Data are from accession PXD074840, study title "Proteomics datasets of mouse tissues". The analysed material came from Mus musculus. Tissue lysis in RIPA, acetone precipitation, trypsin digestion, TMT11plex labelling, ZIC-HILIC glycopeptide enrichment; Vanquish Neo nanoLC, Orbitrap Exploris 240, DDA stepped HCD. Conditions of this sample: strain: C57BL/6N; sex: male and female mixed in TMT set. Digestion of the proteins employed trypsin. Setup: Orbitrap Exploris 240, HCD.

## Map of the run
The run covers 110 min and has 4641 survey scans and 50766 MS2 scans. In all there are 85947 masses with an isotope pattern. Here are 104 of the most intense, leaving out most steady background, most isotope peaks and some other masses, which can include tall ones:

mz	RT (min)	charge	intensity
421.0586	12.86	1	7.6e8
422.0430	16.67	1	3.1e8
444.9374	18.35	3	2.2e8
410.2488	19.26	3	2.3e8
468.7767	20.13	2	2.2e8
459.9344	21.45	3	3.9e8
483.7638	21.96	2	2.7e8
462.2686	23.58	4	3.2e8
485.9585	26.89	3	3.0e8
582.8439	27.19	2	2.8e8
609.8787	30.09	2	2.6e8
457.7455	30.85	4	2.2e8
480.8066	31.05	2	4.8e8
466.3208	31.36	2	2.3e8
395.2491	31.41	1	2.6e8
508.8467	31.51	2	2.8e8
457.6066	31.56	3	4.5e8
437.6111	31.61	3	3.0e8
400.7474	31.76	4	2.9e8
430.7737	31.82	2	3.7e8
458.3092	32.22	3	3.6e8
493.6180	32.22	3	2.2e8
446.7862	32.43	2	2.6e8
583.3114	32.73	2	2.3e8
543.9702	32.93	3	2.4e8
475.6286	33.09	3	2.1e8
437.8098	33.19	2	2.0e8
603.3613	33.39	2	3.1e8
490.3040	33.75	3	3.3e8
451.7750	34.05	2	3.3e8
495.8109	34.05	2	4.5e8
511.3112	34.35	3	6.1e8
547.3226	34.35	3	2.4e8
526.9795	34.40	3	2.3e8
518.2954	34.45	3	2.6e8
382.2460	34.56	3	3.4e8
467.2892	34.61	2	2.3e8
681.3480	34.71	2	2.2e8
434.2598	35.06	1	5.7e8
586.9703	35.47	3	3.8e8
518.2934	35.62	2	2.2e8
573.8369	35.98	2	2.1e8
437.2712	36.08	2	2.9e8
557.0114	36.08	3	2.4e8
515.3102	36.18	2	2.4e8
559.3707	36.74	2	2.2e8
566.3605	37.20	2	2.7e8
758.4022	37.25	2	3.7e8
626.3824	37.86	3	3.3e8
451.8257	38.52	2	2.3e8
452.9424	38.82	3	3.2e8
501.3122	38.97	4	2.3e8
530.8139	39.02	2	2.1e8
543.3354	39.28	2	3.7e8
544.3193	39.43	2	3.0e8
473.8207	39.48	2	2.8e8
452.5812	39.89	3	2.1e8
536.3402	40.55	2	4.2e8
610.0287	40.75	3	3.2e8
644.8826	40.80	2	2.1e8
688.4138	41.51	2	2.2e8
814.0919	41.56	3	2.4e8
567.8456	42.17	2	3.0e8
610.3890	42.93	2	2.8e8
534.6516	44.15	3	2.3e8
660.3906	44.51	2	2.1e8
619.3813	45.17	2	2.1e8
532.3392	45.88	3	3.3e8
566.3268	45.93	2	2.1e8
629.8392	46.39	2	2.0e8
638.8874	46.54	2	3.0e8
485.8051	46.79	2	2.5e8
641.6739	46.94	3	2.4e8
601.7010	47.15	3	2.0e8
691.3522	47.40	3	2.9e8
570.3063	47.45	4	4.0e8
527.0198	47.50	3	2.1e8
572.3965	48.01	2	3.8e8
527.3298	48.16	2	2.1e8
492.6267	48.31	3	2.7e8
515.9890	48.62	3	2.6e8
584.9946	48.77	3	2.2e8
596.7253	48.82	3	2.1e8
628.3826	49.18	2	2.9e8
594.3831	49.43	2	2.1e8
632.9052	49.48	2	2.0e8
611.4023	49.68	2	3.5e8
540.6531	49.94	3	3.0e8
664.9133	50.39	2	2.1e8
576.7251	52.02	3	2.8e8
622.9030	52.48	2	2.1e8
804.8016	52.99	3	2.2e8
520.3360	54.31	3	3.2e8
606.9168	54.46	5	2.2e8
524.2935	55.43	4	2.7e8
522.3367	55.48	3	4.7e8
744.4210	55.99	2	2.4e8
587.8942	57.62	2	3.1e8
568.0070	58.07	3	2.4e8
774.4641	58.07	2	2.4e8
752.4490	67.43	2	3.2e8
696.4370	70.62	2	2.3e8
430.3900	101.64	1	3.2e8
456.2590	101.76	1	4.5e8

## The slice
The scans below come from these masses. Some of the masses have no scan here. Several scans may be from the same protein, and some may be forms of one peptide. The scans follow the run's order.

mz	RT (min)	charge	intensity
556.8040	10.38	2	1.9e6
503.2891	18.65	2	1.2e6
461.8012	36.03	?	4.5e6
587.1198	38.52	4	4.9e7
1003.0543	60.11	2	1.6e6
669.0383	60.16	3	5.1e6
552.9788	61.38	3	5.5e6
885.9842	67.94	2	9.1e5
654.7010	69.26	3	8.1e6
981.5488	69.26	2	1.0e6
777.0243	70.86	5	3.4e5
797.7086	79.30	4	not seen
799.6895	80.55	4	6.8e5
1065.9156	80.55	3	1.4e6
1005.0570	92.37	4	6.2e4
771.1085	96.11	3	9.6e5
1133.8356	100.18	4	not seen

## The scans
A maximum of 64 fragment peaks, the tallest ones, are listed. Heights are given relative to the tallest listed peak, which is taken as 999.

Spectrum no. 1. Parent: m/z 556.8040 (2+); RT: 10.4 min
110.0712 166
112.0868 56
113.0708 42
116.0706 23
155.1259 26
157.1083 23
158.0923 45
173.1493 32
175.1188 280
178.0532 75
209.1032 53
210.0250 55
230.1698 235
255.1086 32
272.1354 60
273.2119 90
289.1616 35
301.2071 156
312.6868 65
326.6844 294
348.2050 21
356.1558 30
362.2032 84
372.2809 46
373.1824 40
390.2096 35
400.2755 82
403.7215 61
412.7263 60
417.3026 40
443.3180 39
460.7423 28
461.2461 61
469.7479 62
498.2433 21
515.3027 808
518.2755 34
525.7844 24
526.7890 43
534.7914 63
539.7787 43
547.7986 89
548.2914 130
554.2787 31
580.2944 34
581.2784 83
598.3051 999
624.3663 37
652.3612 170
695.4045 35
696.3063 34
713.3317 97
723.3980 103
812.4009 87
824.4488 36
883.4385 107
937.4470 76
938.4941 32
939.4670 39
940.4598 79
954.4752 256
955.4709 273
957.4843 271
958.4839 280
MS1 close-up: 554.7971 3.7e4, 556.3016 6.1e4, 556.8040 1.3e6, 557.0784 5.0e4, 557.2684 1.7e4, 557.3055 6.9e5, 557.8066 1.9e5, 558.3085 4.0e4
Ions assigned: 175.1188 is y(1); 289.1616 is y(2); 390.2096 is y(3); 461.2461 is y(4); 598.3051 is y(5); 713.3317 is y(6); 812.4009 is y(7); 301.2071 is b(1); 400.2755 is b(2); 515.3027 is b(3); 652.3612 is b(4); 326.6844 is b(4)²⁺; 723.3980 is b(5); 362.2032 is b(5)²⁺; 824.4488 is b(6); 412.7263 is b(6)²⁺; 938.4941 is b(7); 469.7479 is b(7)²⁺; 157.1083 is y(1)-H2O; 158.0923 is y(1)-NH3; 272.1354 is y(2)-NH3; 373.1824 is y(3)-NH3; 580.2944 is y(5)-H2O; 581.2784 is y(5)-NH3; 696.3063 is y(6)-NH3; 403.7215 is b(6)-H2O²⁺; 460.7423 is b(7)-H2O²⁺; 273.2119 is a(1); 372.2809 is a(2); 624.3663 is a(4); 695.4045 is a(5); 547.7986 is precursor-H2O²⁺; 548.2914 is precursor-NH3²⁺; 209.1032 is int(HA); 110.0712 is imm(H); 112.0868 is imm(R-NH3); 230.1698 is tag ion
Matches:
1. [TMT6plex]-AVDHATNR: 99%
Protein: Very long-chain specific acyl-CoA dehydrogenase, mitochondrial (Acadvl, P50544)

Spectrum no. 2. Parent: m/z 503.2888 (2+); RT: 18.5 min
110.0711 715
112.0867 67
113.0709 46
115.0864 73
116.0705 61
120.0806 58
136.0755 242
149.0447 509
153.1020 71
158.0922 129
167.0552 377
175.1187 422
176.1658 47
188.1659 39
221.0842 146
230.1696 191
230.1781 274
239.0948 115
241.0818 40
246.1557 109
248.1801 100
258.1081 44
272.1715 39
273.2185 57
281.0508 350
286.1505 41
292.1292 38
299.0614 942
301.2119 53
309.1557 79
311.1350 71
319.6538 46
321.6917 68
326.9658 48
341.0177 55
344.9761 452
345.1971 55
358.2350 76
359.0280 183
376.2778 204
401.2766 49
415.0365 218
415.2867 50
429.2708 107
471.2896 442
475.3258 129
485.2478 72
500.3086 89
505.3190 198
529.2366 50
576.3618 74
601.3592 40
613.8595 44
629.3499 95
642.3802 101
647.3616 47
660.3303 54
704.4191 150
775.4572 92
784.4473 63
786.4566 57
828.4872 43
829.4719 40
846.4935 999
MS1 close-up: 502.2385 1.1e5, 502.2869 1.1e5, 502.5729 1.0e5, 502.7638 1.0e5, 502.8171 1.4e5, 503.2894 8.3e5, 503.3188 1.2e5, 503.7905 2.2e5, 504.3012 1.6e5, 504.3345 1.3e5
Ions assigned: -
Matches: unassigned

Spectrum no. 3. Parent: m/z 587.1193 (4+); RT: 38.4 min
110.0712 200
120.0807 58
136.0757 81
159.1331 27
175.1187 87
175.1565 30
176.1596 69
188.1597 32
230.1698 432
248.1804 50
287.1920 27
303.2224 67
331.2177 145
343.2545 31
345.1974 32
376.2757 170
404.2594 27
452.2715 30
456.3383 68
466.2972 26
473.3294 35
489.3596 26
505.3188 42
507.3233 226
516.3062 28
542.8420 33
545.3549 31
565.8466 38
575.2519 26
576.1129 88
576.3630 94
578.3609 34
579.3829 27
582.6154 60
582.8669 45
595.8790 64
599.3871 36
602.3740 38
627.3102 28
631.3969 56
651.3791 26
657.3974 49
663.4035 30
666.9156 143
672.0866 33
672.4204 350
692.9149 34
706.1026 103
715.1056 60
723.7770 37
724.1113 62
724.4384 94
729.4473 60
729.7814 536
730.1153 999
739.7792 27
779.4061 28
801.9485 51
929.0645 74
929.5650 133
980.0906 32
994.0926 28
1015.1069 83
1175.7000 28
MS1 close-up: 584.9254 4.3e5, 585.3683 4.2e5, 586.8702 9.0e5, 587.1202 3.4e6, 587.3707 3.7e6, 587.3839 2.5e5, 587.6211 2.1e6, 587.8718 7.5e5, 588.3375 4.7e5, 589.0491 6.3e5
Ions assigned: 376.2757 is y(1); 505.3188 is y(2); 545.3549 is y(6)²⁺; 595.8790 is y(7)²⁺; 631.3969 is y(8)²⁺; 666.9156 is y(9)²⁺; 602.3740 is y(11)³⁺; 672.4204 is y(13)³⁺; 331.2177 is b(1); 507.3233 is b(5)²⁺; 542.8420 is b(6)²⁺; 578.3609 is b(7)²⁺; 657.3974 is b(9)²⁺; 692.9149 is b(10)²⁺; 303.2224 is a(1); 582.6154 is precursor-H2O⁴⁺; 582.8669 is precursor-NH3⁴⁺; 230.1698 is tag ion
Matches:
1. [TMT6plex]-TPIK[TMT6plex]DAATGAVK[TMT6plex]EK[TMT6plex]: 99%
Protein: Very long-chain specific acyl-CoA dehydrogenase, mitochondrial (Acadvl, P50544)

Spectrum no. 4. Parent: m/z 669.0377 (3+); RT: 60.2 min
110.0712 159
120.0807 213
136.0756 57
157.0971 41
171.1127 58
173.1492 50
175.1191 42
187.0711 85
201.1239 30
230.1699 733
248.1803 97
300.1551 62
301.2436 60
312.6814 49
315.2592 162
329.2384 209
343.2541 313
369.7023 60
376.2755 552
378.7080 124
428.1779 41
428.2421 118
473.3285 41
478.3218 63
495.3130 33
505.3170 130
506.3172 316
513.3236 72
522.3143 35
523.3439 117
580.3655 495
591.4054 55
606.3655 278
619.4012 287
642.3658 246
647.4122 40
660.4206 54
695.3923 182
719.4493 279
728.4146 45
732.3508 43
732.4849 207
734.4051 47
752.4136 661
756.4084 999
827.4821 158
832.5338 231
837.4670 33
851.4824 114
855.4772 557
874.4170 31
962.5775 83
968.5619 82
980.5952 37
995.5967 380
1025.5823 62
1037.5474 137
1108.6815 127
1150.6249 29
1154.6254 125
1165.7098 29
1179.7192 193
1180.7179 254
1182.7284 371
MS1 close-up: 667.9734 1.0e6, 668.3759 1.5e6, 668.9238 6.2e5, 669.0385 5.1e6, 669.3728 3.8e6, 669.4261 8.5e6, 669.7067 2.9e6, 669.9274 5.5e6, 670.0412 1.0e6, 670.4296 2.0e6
Ions assigned: 376.2755 is y(1); 523.3439 is y(2); 580.3655 is y(3); 695.3923 is y(4); 752.4136 is y(5); 851.4824 is y(6); 1037.5474 is y(8); 1150.6249 is y(9); 329.2384 is b(1); 513.3236 is b(3); 642.3658 is b(4); 756.4084 is b(5); 855.4772 is b(6); 968.5619 is b(7); 1025.5823 is b(8); 1154.6254 is b(9); 506.3172 is y(2)-NH3; 734.4051 is y(5)-H2O; 495.3130 is b(3)-H2O; 837.4670 is b(6)-H2O; 301.2436 is a(1); 728.4146 is a(5); 827.4821 is a(6); 157.0971 is int(VG); 171.1127 is int(LG); 187.0711 is int(GE); 300.1551 is int(LGE); 428.1779 is int(PSEN); 120.0807 is imm(F); 230.1699 is tag ion
Matches:
1. [TMT6plex]-VPSENVLGEVGDGFK[TMT6plex]: 99%
Protein: Very long-chain specific acyl-CoA dehydrogenase, mitochondrial (Acadvl, P50544)
Further peaks fit a co-eluting peptide: [TMT6plex]-LYLLTEK[TMT6plex], charge 2, m/z 669.43; its peaks: 505.3170 is y(2); 606.3655 is y(3); 619.4012 is b(3); 719.4493 is y(4); 732.4849 is b(4); 832.5338 is y(5); 962.5775 is b(6); 995.5967 is y(6)

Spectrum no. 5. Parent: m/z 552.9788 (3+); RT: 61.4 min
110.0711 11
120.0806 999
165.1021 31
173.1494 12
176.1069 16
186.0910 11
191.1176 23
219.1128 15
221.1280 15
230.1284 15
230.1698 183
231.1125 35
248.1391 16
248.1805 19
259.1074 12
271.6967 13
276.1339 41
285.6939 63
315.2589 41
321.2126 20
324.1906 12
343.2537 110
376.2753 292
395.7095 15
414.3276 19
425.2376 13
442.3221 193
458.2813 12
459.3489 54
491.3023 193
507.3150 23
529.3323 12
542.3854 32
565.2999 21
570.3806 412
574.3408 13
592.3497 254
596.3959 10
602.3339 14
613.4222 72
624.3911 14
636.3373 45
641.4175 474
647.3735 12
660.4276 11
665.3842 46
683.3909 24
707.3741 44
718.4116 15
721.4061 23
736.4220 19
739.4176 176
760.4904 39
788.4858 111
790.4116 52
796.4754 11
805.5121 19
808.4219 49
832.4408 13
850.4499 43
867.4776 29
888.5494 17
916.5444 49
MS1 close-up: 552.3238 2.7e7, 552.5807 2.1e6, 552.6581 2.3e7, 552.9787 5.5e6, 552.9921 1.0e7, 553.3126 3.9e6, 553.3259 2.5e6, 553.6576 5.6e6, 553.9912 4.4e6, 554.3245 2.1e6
Ions assigned: 376.2753 is y(1); 507.3150 is y(2); 665.3842 is y(4); 736.4220 is y(5); 565.2999 is b(3); 636.3373 is b(4); 707.3741 is b(5); 808.4219 is b(6); 647.3735 is y(4)-H2O; 324.1906 is y(4)-H2O²⁺; 718.4116 is y(5)-H2O; 790.4116 is b(6)-H2O; 120.0806 is imm(F); 230.1698 is tag ion
Matches:
1. [TMT6plex]-FGMAATLAGTMK[TMT6plex]: 99%
Protein: Very long-chain specific acyl-CoA dehydrogenase, mitochondrial (Acadvl, P50544)
Further peaks fit a co-eluting peptide: [TMT6plex]-LVQAFQFTDK[TMT6plex], charge 3, m/z 552.32; its peaks: 442.3221 is b(2); 491.3023 is y(2); 570.3806 is b(3); 592.3497 is y(3); 641.4175 is b(4); 739.4176 is y(4); 788.4858 is b(5); 867.4776 is y(5); 916.5444 is b(6)

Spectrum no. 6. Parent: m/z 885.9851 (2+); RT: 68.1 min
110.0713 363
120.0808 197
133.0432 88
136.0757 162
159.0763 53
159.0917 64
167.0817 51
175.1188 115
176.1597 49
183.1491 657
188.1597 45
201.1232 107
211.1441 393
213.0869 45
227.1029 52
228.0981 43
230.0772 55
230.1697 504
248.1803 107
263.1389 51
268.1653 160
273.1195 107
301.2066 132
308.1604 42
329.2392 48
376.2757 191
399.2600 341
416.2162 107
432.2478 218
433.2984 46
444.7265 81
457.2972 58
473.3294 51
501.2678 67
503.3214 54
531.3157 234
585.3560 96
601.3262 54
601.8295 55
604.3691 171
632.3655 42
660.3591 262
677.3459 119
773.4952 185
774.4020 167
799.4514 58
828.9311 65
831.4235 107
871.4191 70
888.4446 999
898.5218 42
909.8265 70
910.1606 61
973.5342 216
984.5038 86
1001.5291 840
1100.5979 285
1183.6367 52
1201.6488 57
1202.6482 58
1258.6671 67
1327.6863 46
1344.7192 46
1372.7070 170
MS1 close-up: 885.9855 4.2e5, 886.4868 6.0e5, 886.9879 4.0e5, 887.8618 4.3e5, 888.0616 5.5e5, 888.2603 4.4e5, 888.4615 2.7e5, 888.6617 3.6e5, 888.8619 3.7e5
Ions assigned: 399.2600 is y(4); 301.2066 is b(1); 432.2478 is b(2); 531.3157 is b(3); 660.3591 is b(4); 774.4020 is b(5); 831.4235 is b(6); 888.4446 is b(7); 1001.5291 is b(8); 1100.5979 is b(9); 1201.6488 is b(10); 1258.6671 is b(11); 1372.7070 is b(12); 871.4191 is b(7)-NH3; 984.5038 is b(8)-NH3; 1183.6367 is b(10)-H2O; 503.3214 is a(3); 632.3655 is a(4); 973.5342 is a(8); 1344.7192 is a(12); 159.0763 is int(TG); 183.1491 is int(PL-CO); 201.1232 is int(VT); 211.1441 is int(PL); 268.1653 is int(PLG); 273.1195 is int(TGN); 230.1697 is tag ion; 1202.6482 is b(10) M+1
Matches:
1. [TMT6plex]-AMVENGGLVTGNPLGI: 99%
Protein: Very long-chain specific acyl-CoA dehydrogenase, mitochondrial (Acadvl, P50544)

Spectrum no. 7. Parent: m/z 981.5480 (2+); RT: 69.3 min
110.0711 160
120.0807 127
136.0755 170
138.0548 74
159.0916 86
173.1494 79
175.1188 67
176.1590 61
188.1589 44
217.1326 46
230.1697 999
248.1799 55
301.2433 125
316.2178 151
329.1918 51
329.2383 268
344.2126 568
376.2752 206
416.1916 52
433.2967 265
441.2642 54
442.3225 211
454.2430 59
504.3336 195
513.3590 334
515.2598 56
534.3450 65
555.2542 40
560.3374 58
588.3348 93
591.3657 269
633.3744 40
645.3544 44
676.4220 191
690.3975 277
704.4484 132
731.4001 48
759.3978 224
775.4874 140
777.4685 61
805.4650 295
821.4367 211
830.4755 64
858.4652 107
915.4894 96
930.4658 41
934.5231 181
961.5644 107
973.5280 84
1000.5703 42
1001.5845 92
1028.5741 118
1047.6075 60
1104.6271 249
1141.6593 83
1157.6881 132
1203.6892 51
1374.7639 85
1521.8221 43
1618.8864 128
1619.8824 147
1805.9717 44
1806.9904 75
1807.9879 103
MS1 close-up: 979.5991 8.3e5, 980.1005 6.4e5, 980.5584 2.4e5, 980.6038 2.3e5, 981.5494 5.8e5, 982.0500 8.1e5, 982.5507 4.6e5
Ions assigned: 376.2752 is y(1); 433.2967 is y(2); 504.3336 is y(3); 633.3744 is y(4); 690.3975 is y(5); 821.4367 is y(6); 934.5231 is y(7); 1047.6075 is y(8); 1104.6271 is y(9); 1203.6892 is y(10); 1374.7639 is y(12); 1521.8221 is y(13); 1618.8864 is y(14); 344.2126 is b(1); 441.2642 is b(2); 588.3348 is b(3); 645.3544 is b(4); 759.3978 is b(5); 858.4652 is b(6); 915.4894 is b(7); 1028.5741 is b(8); 1141.6593 is b(9); 316.2178 is a(1); 560.3374 is a(3); 731.4001 is a(5); 830.4755 is a(6); 1000.5703 is a(8); 416.1916 is int(PFGN); 515.2598 is int(PFGNV); 120.0807 is imm(F); 230.1697 is tag ion; 1619.8824 is y(14) M+1
Matches:
1. [TMT6plex]-NPFGNVGLLMGEAGK[TMT6plex]: 99%
Protein: Very long-chain specific acyl-CoA dehydrogenase, mitochondrial (Acadvl, P50544)

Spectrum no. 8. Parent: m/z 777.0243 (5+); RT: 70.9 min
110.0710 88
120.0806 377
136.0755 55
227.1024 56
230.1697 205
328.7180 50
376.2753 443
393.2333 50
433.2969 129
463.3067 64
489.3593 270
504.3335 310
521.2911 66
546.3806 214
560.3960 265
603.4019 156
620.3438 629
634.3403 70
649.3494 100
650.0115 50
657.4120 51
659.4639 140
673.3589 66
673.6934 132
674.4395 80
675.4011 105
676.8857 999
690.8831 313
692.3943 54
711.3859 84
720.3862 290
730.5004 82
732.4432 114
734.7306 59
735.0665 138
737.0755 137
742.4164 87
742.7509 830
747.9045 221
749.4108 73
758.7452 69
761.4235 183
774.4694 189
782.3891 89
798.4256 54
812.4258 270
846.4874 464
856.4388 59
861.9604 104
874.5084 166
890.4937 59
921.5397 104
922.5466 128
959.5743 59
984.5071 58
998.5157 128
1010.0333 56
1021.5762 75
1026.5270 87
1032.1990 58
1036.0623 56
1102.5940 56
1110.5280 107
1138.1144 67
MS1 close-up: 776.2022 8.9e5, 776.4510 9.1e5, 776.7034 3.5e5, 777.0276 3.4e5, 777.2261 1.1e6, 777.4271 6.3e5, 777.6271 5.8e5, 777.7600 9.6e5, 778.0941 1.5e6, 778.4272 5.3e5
Ions assigned: 376.2753 is y(1); 489.3593 is y(2); 546.3806 is y(3); 674.4395 is y(4); 749.4108 is y(16)³⁺; 782.3891 is b(4); 1110.5280 is b(7); 998.5157 is b(20)³⁺; 1032.1990 is b(21)³⁺; 657.4120 is y(4)-NH3; 120.0806 is imm(F); 230.1697 is tag ion
Matches:
1. [TMT6plex]-FFEEVNDPAK[TMT6plex]NDALEK[TMT6plex]VEDDTLQGLK[TMT6plex]: 90%
Protein: Very long-chain specific acyl-CoA dehydrogenase, mitochondrial (Acadvl, P50544)

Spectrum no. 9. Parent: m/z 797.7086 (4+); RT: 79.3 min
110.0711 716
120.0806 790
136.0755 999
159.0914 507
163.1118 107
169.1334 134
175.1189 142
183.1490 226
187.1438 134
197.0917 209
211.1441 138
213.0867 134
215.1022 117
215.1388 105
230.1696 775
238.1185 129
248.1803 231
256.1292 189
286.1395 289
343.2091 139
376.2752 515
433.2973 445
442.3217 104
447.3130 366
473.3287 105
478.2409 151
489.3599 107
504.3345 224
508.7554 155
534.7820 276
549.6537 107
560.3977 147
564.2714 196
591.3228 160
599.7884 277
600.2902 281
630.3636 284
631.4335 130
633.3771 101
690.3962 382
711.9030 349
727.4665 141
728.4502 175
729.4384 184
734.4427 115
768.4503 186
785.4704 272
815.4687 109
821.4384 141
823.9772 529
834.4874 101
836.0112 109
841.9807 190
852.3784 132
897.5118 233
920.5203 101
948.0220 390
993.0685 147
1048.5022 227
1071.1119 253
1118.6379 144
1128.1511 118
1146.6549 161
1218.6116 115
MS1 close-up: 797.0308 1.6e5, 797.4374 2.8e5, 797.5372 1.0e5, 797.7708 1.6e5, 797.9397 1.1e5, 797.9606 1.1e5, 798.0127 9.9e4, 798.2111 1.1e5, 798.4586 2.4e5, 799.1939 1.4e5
Compared with scan 7, this peptide measures about 1225.72 Da heavier. The peaks in common include scan 7's y(1), y(2), y(3), y(4), y(5) and y(6).
Ions assigned: 376.2752 is y(1); 433.2973 is y(2); 504.3345 is y(3); 633.3771 is y(4); 690.3962 is y(5); 821.4384 is y(6); 630.3636 is b(4); 728.4502 is b(10)²⁺; 785.4704 is b(11)²⁺; 993.0685 is b(15)²⁺; 1071.1119 is b(17)²⁺; 1118.6379 is b(18)-H2O²⁺; 120.0806 is imm(F); 230.1696 is tag ion
Matches:
1. [TMT6plex]-ELTGLGNALK[TMT6plex]NPFGNVGLLMGEAGK[TMT6plex]: 90%
Protein: Very long-chain specific acyl-CoA dehydrogenase, mitochondrial (Acadvl, P50544)

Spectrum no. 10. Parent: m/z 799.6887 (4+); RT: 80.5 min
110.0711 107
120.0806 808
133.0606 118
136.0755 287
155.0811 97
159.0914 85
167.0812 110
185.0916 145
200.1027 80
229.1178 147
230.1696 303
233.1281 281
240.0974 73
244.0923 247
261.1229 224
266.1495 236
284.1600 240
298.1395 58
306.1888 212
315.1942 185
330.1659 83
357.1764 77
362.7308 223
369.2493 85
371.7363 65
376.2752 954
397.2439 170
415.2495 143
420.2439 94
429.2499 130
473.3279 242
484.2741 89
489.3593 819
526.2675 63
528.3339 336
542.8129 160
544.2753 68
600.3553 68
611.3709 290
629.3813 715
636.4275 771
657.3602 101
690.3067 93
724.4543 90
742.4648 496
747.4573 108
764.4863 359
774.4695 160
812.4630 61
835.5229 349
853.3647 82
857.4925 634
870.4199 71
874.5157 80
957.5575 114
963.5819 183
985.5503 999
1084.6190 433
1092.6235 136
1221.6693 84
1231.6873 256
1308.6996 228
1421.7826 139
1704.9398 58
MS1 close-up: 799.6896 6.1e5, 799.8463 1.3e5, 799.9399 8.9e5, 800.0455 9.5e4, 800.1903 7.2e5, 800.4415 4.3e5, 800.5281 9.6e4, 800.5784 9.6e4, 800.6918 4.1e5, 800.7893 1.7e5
Ions assigned: 376.2752 is y(1); 489.3593 is y(2); 636.4275 is y(3); 764.4863 is y(4); 835.5229 is y(5); 963.5819 is y(6); 1092.6235 is y(7); 1221.6693 is y(8); 1308.6996 is y(9); 1421.7826 is y(10); 1704.9398 is y(13); 415.2495 is b(2); 528.3339 is b(3); 629.3813 is b(4); 742.4648 is b(5); 857.4925 is b(6); 985.5503 is b(7); 1084.6190 is b(8); 1231.6873 is b(9); 747.4573 is y(4)-NH3; 397.2439 is b(2)-H2O; 611.3709 is b(4)-H2O; 724.4543 is b(5)-H2O; 957.5575 is a(7); 167.0812 is int(PS-H2O); 185.0916 is int(PS); 200.1027 is int(QA); 229.1178 is int(ID); 233.1281 is int(PY-CO); 244.0923 is int(DQ); 261.1229 is int(PY); 266.1495 is int(PSV-H2O); 284.1600 is int(PSV); 330.1659 is int(TID); 357.1764 is int(IDQ); 484.2741 is int(PSVLS); 544.2753 is int(PYPSV); 657.3602 is int(PYPSVL); 120.0806 is imm(F); 136.0755 is imm(Y); 230.1696 is tag ion
Matches:
1. [TMT6plex]-GQLTIDQVFPYPSVLSEEQAQFLK[TMT6plex]: 99%
Protein: Very long-chain specific acyl-CoA dehydrogenase, mitochondrial (Acadvl, P50544)

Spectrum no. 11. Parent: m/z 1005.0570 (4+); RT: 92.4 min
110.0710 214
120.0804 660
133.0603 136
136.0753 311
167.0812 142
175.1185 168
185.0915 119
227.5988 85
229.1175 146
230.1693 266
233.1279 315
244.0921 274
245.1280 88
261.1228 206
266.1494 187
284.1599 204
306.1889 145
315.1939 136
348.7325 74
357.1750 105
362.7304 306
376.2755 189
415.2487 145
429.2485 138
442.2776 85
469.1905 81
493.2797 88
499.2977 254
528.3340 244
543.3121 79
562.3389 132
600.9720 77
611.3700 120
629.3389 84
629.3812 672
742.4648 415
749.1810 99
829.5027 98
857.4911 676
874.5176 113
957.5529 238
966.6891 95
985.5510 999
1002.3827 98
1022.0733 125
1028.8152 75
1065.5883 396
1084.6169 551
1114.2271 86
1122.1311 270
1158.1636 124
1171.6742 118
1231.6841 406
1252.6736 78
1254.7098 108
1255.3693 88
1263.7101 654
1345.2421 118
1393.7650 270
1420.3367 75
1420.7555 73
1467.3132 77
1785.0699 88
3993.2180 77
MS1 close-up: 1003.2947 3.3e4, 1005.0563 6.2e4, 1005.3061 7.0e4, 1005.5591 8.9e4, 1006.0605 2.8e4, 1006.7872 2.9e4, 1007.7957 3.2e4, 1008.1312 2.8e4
Relative to scan 10, the neutral mass is about 821.47 Da heavier. Recurring here: that scan's b(2), b(3), b(4), b(5), b(6), b(7), b(8) and b(9). Moved by the same mass: that scan's y(6) to 1785.0699 (y(14) here).
Ions assigned: 175.1185 is y(1); 442.2776 is y(4); 499.2977 is y(5); 1785.0699 is y(14); 957.5529 is y(15)²⁺; 1022.0733 is y(16)²⁺; 1065.5883 is y(17)²⁺; 1122.1311 is y(18)²⁺; 1171.6742 is y(19)²⁺; 1263.7101 is y(21)²⁺; 1345.2421 is y(22)²⁺; 1393.7650 is y(23)²⁺; 415.2487 is b(2); 528.3340 is b(3); 629.3812 is b(4); 742.4648 is b(5); 857.4911 is b(6); 985.5510 is b(7); 1084.6169 is b(8); 1231.6841 is b(9); 1254.7098 is y(21)-H2O²⁺; 611.3700 is b(4)-H2O; 167.0812 is int(PS-H2O); 185.0915 is int(PS); 229.1175 is int(ID); 233.1279 is int(PY-CO); 244.0921 is int(DQ); 245.1280 is int(FP); 261.1228 is int(PY); 266.1494 is int(PSV-H2O); 284.1599 is int(PSV); 357.1750 is int(IDQ); 120.0804 is imm(F); 136.0753 is imm(Y); 230.1693 is tag ion
Matches:
1. [TMT6plex]-GQLTIDQVFPYPSVLSEEQAQFLK[TMT6plex]ELVGPVAR: 99%
Protein: Very long-chain specific acyl-CoA dehydrogenase, mitochondrial (Acadvl, P50544)

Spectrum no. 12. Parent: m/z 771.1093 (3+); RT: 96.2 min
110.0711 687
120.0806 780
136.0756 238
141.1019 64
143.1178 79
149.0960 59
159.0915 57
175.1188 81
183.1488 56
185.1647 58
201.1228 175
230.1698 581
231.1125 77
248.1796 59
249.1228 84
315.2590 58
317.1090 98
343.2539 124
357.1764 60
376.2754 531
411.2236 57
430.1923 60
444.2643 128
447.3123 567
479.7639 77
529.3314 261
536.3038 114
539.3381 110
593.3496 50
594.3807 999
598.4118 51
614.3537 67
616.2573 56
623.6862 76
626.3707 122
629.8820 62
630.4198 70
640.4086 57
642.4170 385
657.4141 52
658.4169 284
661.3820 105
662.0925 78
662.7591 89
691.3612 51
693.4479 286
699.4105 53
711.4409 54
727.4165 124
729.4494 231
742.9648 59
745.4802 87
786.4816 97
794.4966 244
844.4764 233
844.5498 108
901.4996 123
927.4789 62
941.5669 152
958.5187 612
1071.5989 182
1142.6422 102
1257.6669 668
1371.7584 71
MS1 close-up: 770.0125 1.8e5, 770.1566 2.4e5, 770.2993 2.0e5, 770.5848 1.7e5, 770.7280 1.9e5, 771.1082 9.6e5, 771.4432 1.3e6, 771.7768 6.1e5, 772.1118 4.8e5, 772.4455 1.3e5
Ions assigned: 376.2754 is y(1); 447.3123 is y(2); 594.3807 is y(3); 693.4479 is y(4); 794.4966 is y(5); 941.5669 is y(6); 343.2539 is b(1); 529.3314 is b(2); 642.4170 is b(3); 729.4494 is b(4); 844.4764 is b(5); 901.4996 is b(6); 958.5187 is b(7); 1071.5989 is b(8); 1142.6422 is b(9); 1257.6669 is b(10); 711.4409 is b(4)-H2O; 315.2590 is a(1); 201.1228 is int(IS); 231.1125 is int(FT-H2O); 249.1228 is int(FT); 317.1090 is int(SN[Deamidated]GG); 357.1764 is int(GLAD); 120.0806 is imm(F); 159.0915 is imm(W); 230.1698 is tag ion
Matches:
1. [TMT6plex]-IWISN[Deamidated]GGLADIFTVFAK[TMT6plex]: 99%
Protein: Very long-chain specific acyl-CoA dehydrogenase, mitochondrial (Acadvl, P50544)

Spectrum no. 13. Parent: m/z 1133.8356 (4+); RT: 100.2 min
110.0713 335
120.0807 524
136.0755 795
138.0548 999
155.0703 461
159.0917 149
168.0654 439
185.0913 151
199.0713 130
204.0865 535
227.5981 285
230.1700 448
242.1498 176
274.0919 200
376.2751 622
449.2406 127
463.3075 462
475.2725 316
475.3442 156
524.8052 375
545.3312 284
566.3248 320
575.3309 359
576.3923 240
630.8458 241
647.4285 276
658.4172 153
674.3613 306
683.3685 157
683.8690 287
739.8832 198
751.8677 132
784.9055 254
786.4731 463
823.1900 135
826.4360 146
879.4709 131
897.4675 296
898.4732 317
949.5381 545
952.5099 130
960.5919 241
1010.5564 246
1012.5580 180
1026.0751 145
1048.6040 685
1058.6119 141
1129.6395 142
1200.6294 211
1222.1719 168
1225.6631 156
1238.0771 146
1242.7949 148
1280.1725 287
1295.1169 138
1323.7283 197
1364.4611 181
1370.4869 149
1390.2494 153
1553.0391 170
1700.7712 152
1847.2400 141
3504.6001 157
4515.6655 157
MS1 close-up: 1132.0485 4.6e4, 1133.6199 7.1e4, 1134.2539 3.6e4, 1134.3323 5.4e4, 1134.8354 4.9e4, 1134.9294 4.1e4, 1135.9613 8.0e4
Ions assigned: 376.2751 is y(1); 463.3075 is y(2); 576.3923 is y(3); 647.4285 is y(4); 960.5919 is y(7); 1200.6294 is y(17)²⁺; 545.3312 is b(3); 658.4172 is b(4); 786.4731 is b(5); 949.5381 is b(6); 1048.6040 is b(7); 120.0807 is imm(F); 136.0755 is imm(Y); 230.1700 is tag ion
Matches:
1. [TMT6plex]-MAILQYVTESMAYMLSANMDQGFK[TMT6plex]DFQIEAAISK[TMT6plex]: 90%
Protein: Very long-chain specific acyl-CoA dehydrogenase, mitochondrial (Acadvl, P50544)

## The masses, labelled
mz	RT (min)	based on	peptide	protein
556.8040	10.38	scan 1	[TMT6plex]-AVDHATNR	Acadvl
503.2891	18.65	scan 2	unlabelled	-
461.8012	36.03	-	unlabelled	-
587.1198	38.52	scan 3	[TMT6plex]-TPIK[TMT6plex]DAATGAVK[TMT6plex]EK[TMT6plex]	Acadvl
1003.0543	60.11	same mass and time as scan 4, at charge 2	[TMT6plex]-VPSENVLGEVGDGFK[TMT6plex]	Acadvl
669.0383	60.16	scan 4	[TMT6plex]-VPSENVLGEVGDGFK[TMT6plex]	Acadvl
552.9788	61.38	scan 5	[TMT6plex]-FGMAATLAGTMK[TMT6plex]	Acadvl
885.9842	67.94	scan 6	[TMT6plex]-AMVENGGLVTGNPLGI	Acadvl
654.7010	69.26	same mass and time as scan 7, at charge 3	[TMT6plex]-NPFGNVGLLMGEAGK[TMT6plex]	Acadvl
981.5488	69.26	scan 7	[TMT6plex]-NPFGNVGLLMGEAGK[TMT6plex]	Acadvl
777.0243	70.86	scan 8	[TMT6plex]-FFEEVNDPAK[TMT6plex]NDALEK[TMT6plex]VEDDTLQGLK[TMT6plex]	Acadvl
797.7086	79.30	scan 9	[TMT6plex]-ELTGLGNALK[TMT6plex]NPFGNVGLLMGEAGK[TMT6plex]	Acadvl
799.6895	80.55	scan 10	[TMT6plex]-GQLTIDQVFPYPSVLSEEQAQFLK[TMT6plex]	Acadvl
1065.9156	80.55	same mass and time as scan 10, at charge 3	[TMT6plex]-GQLTIDQVFPYPSVLSEEQAQFLK[TMT6plex]	Acadvl
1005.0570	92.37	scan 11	[TMT6plex]-GQLTIDQVFPYPSVLSEEQAQFLK[TMT6plex]ELVGPVAR	Acadvl
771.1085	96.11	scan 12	[TMT6plex]-IWISN[Deamidated]GGLADIFTVFAK[TMT6plex]	Acadvl
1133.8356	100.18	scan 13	[TMT6plex]-MAILQYVTESMAYMLSANMDQGFK[TMT6plex]DFQIEAAISK[TMT6plex]	Acadvl

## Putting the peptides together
- Scans 1, 3, 4, 5, 6, 7, 8, 9, 10, 11, 12 and 13: 12 peptides of Very long-chain specific acyl-CoA dehydrogenase, mitochondrial (Acadvl, P50544). These scans cover residues 81-138, 249-279, 318-332, 343-354, 360-367, 387-420, 484-508 and 641-656 of its 656 residues.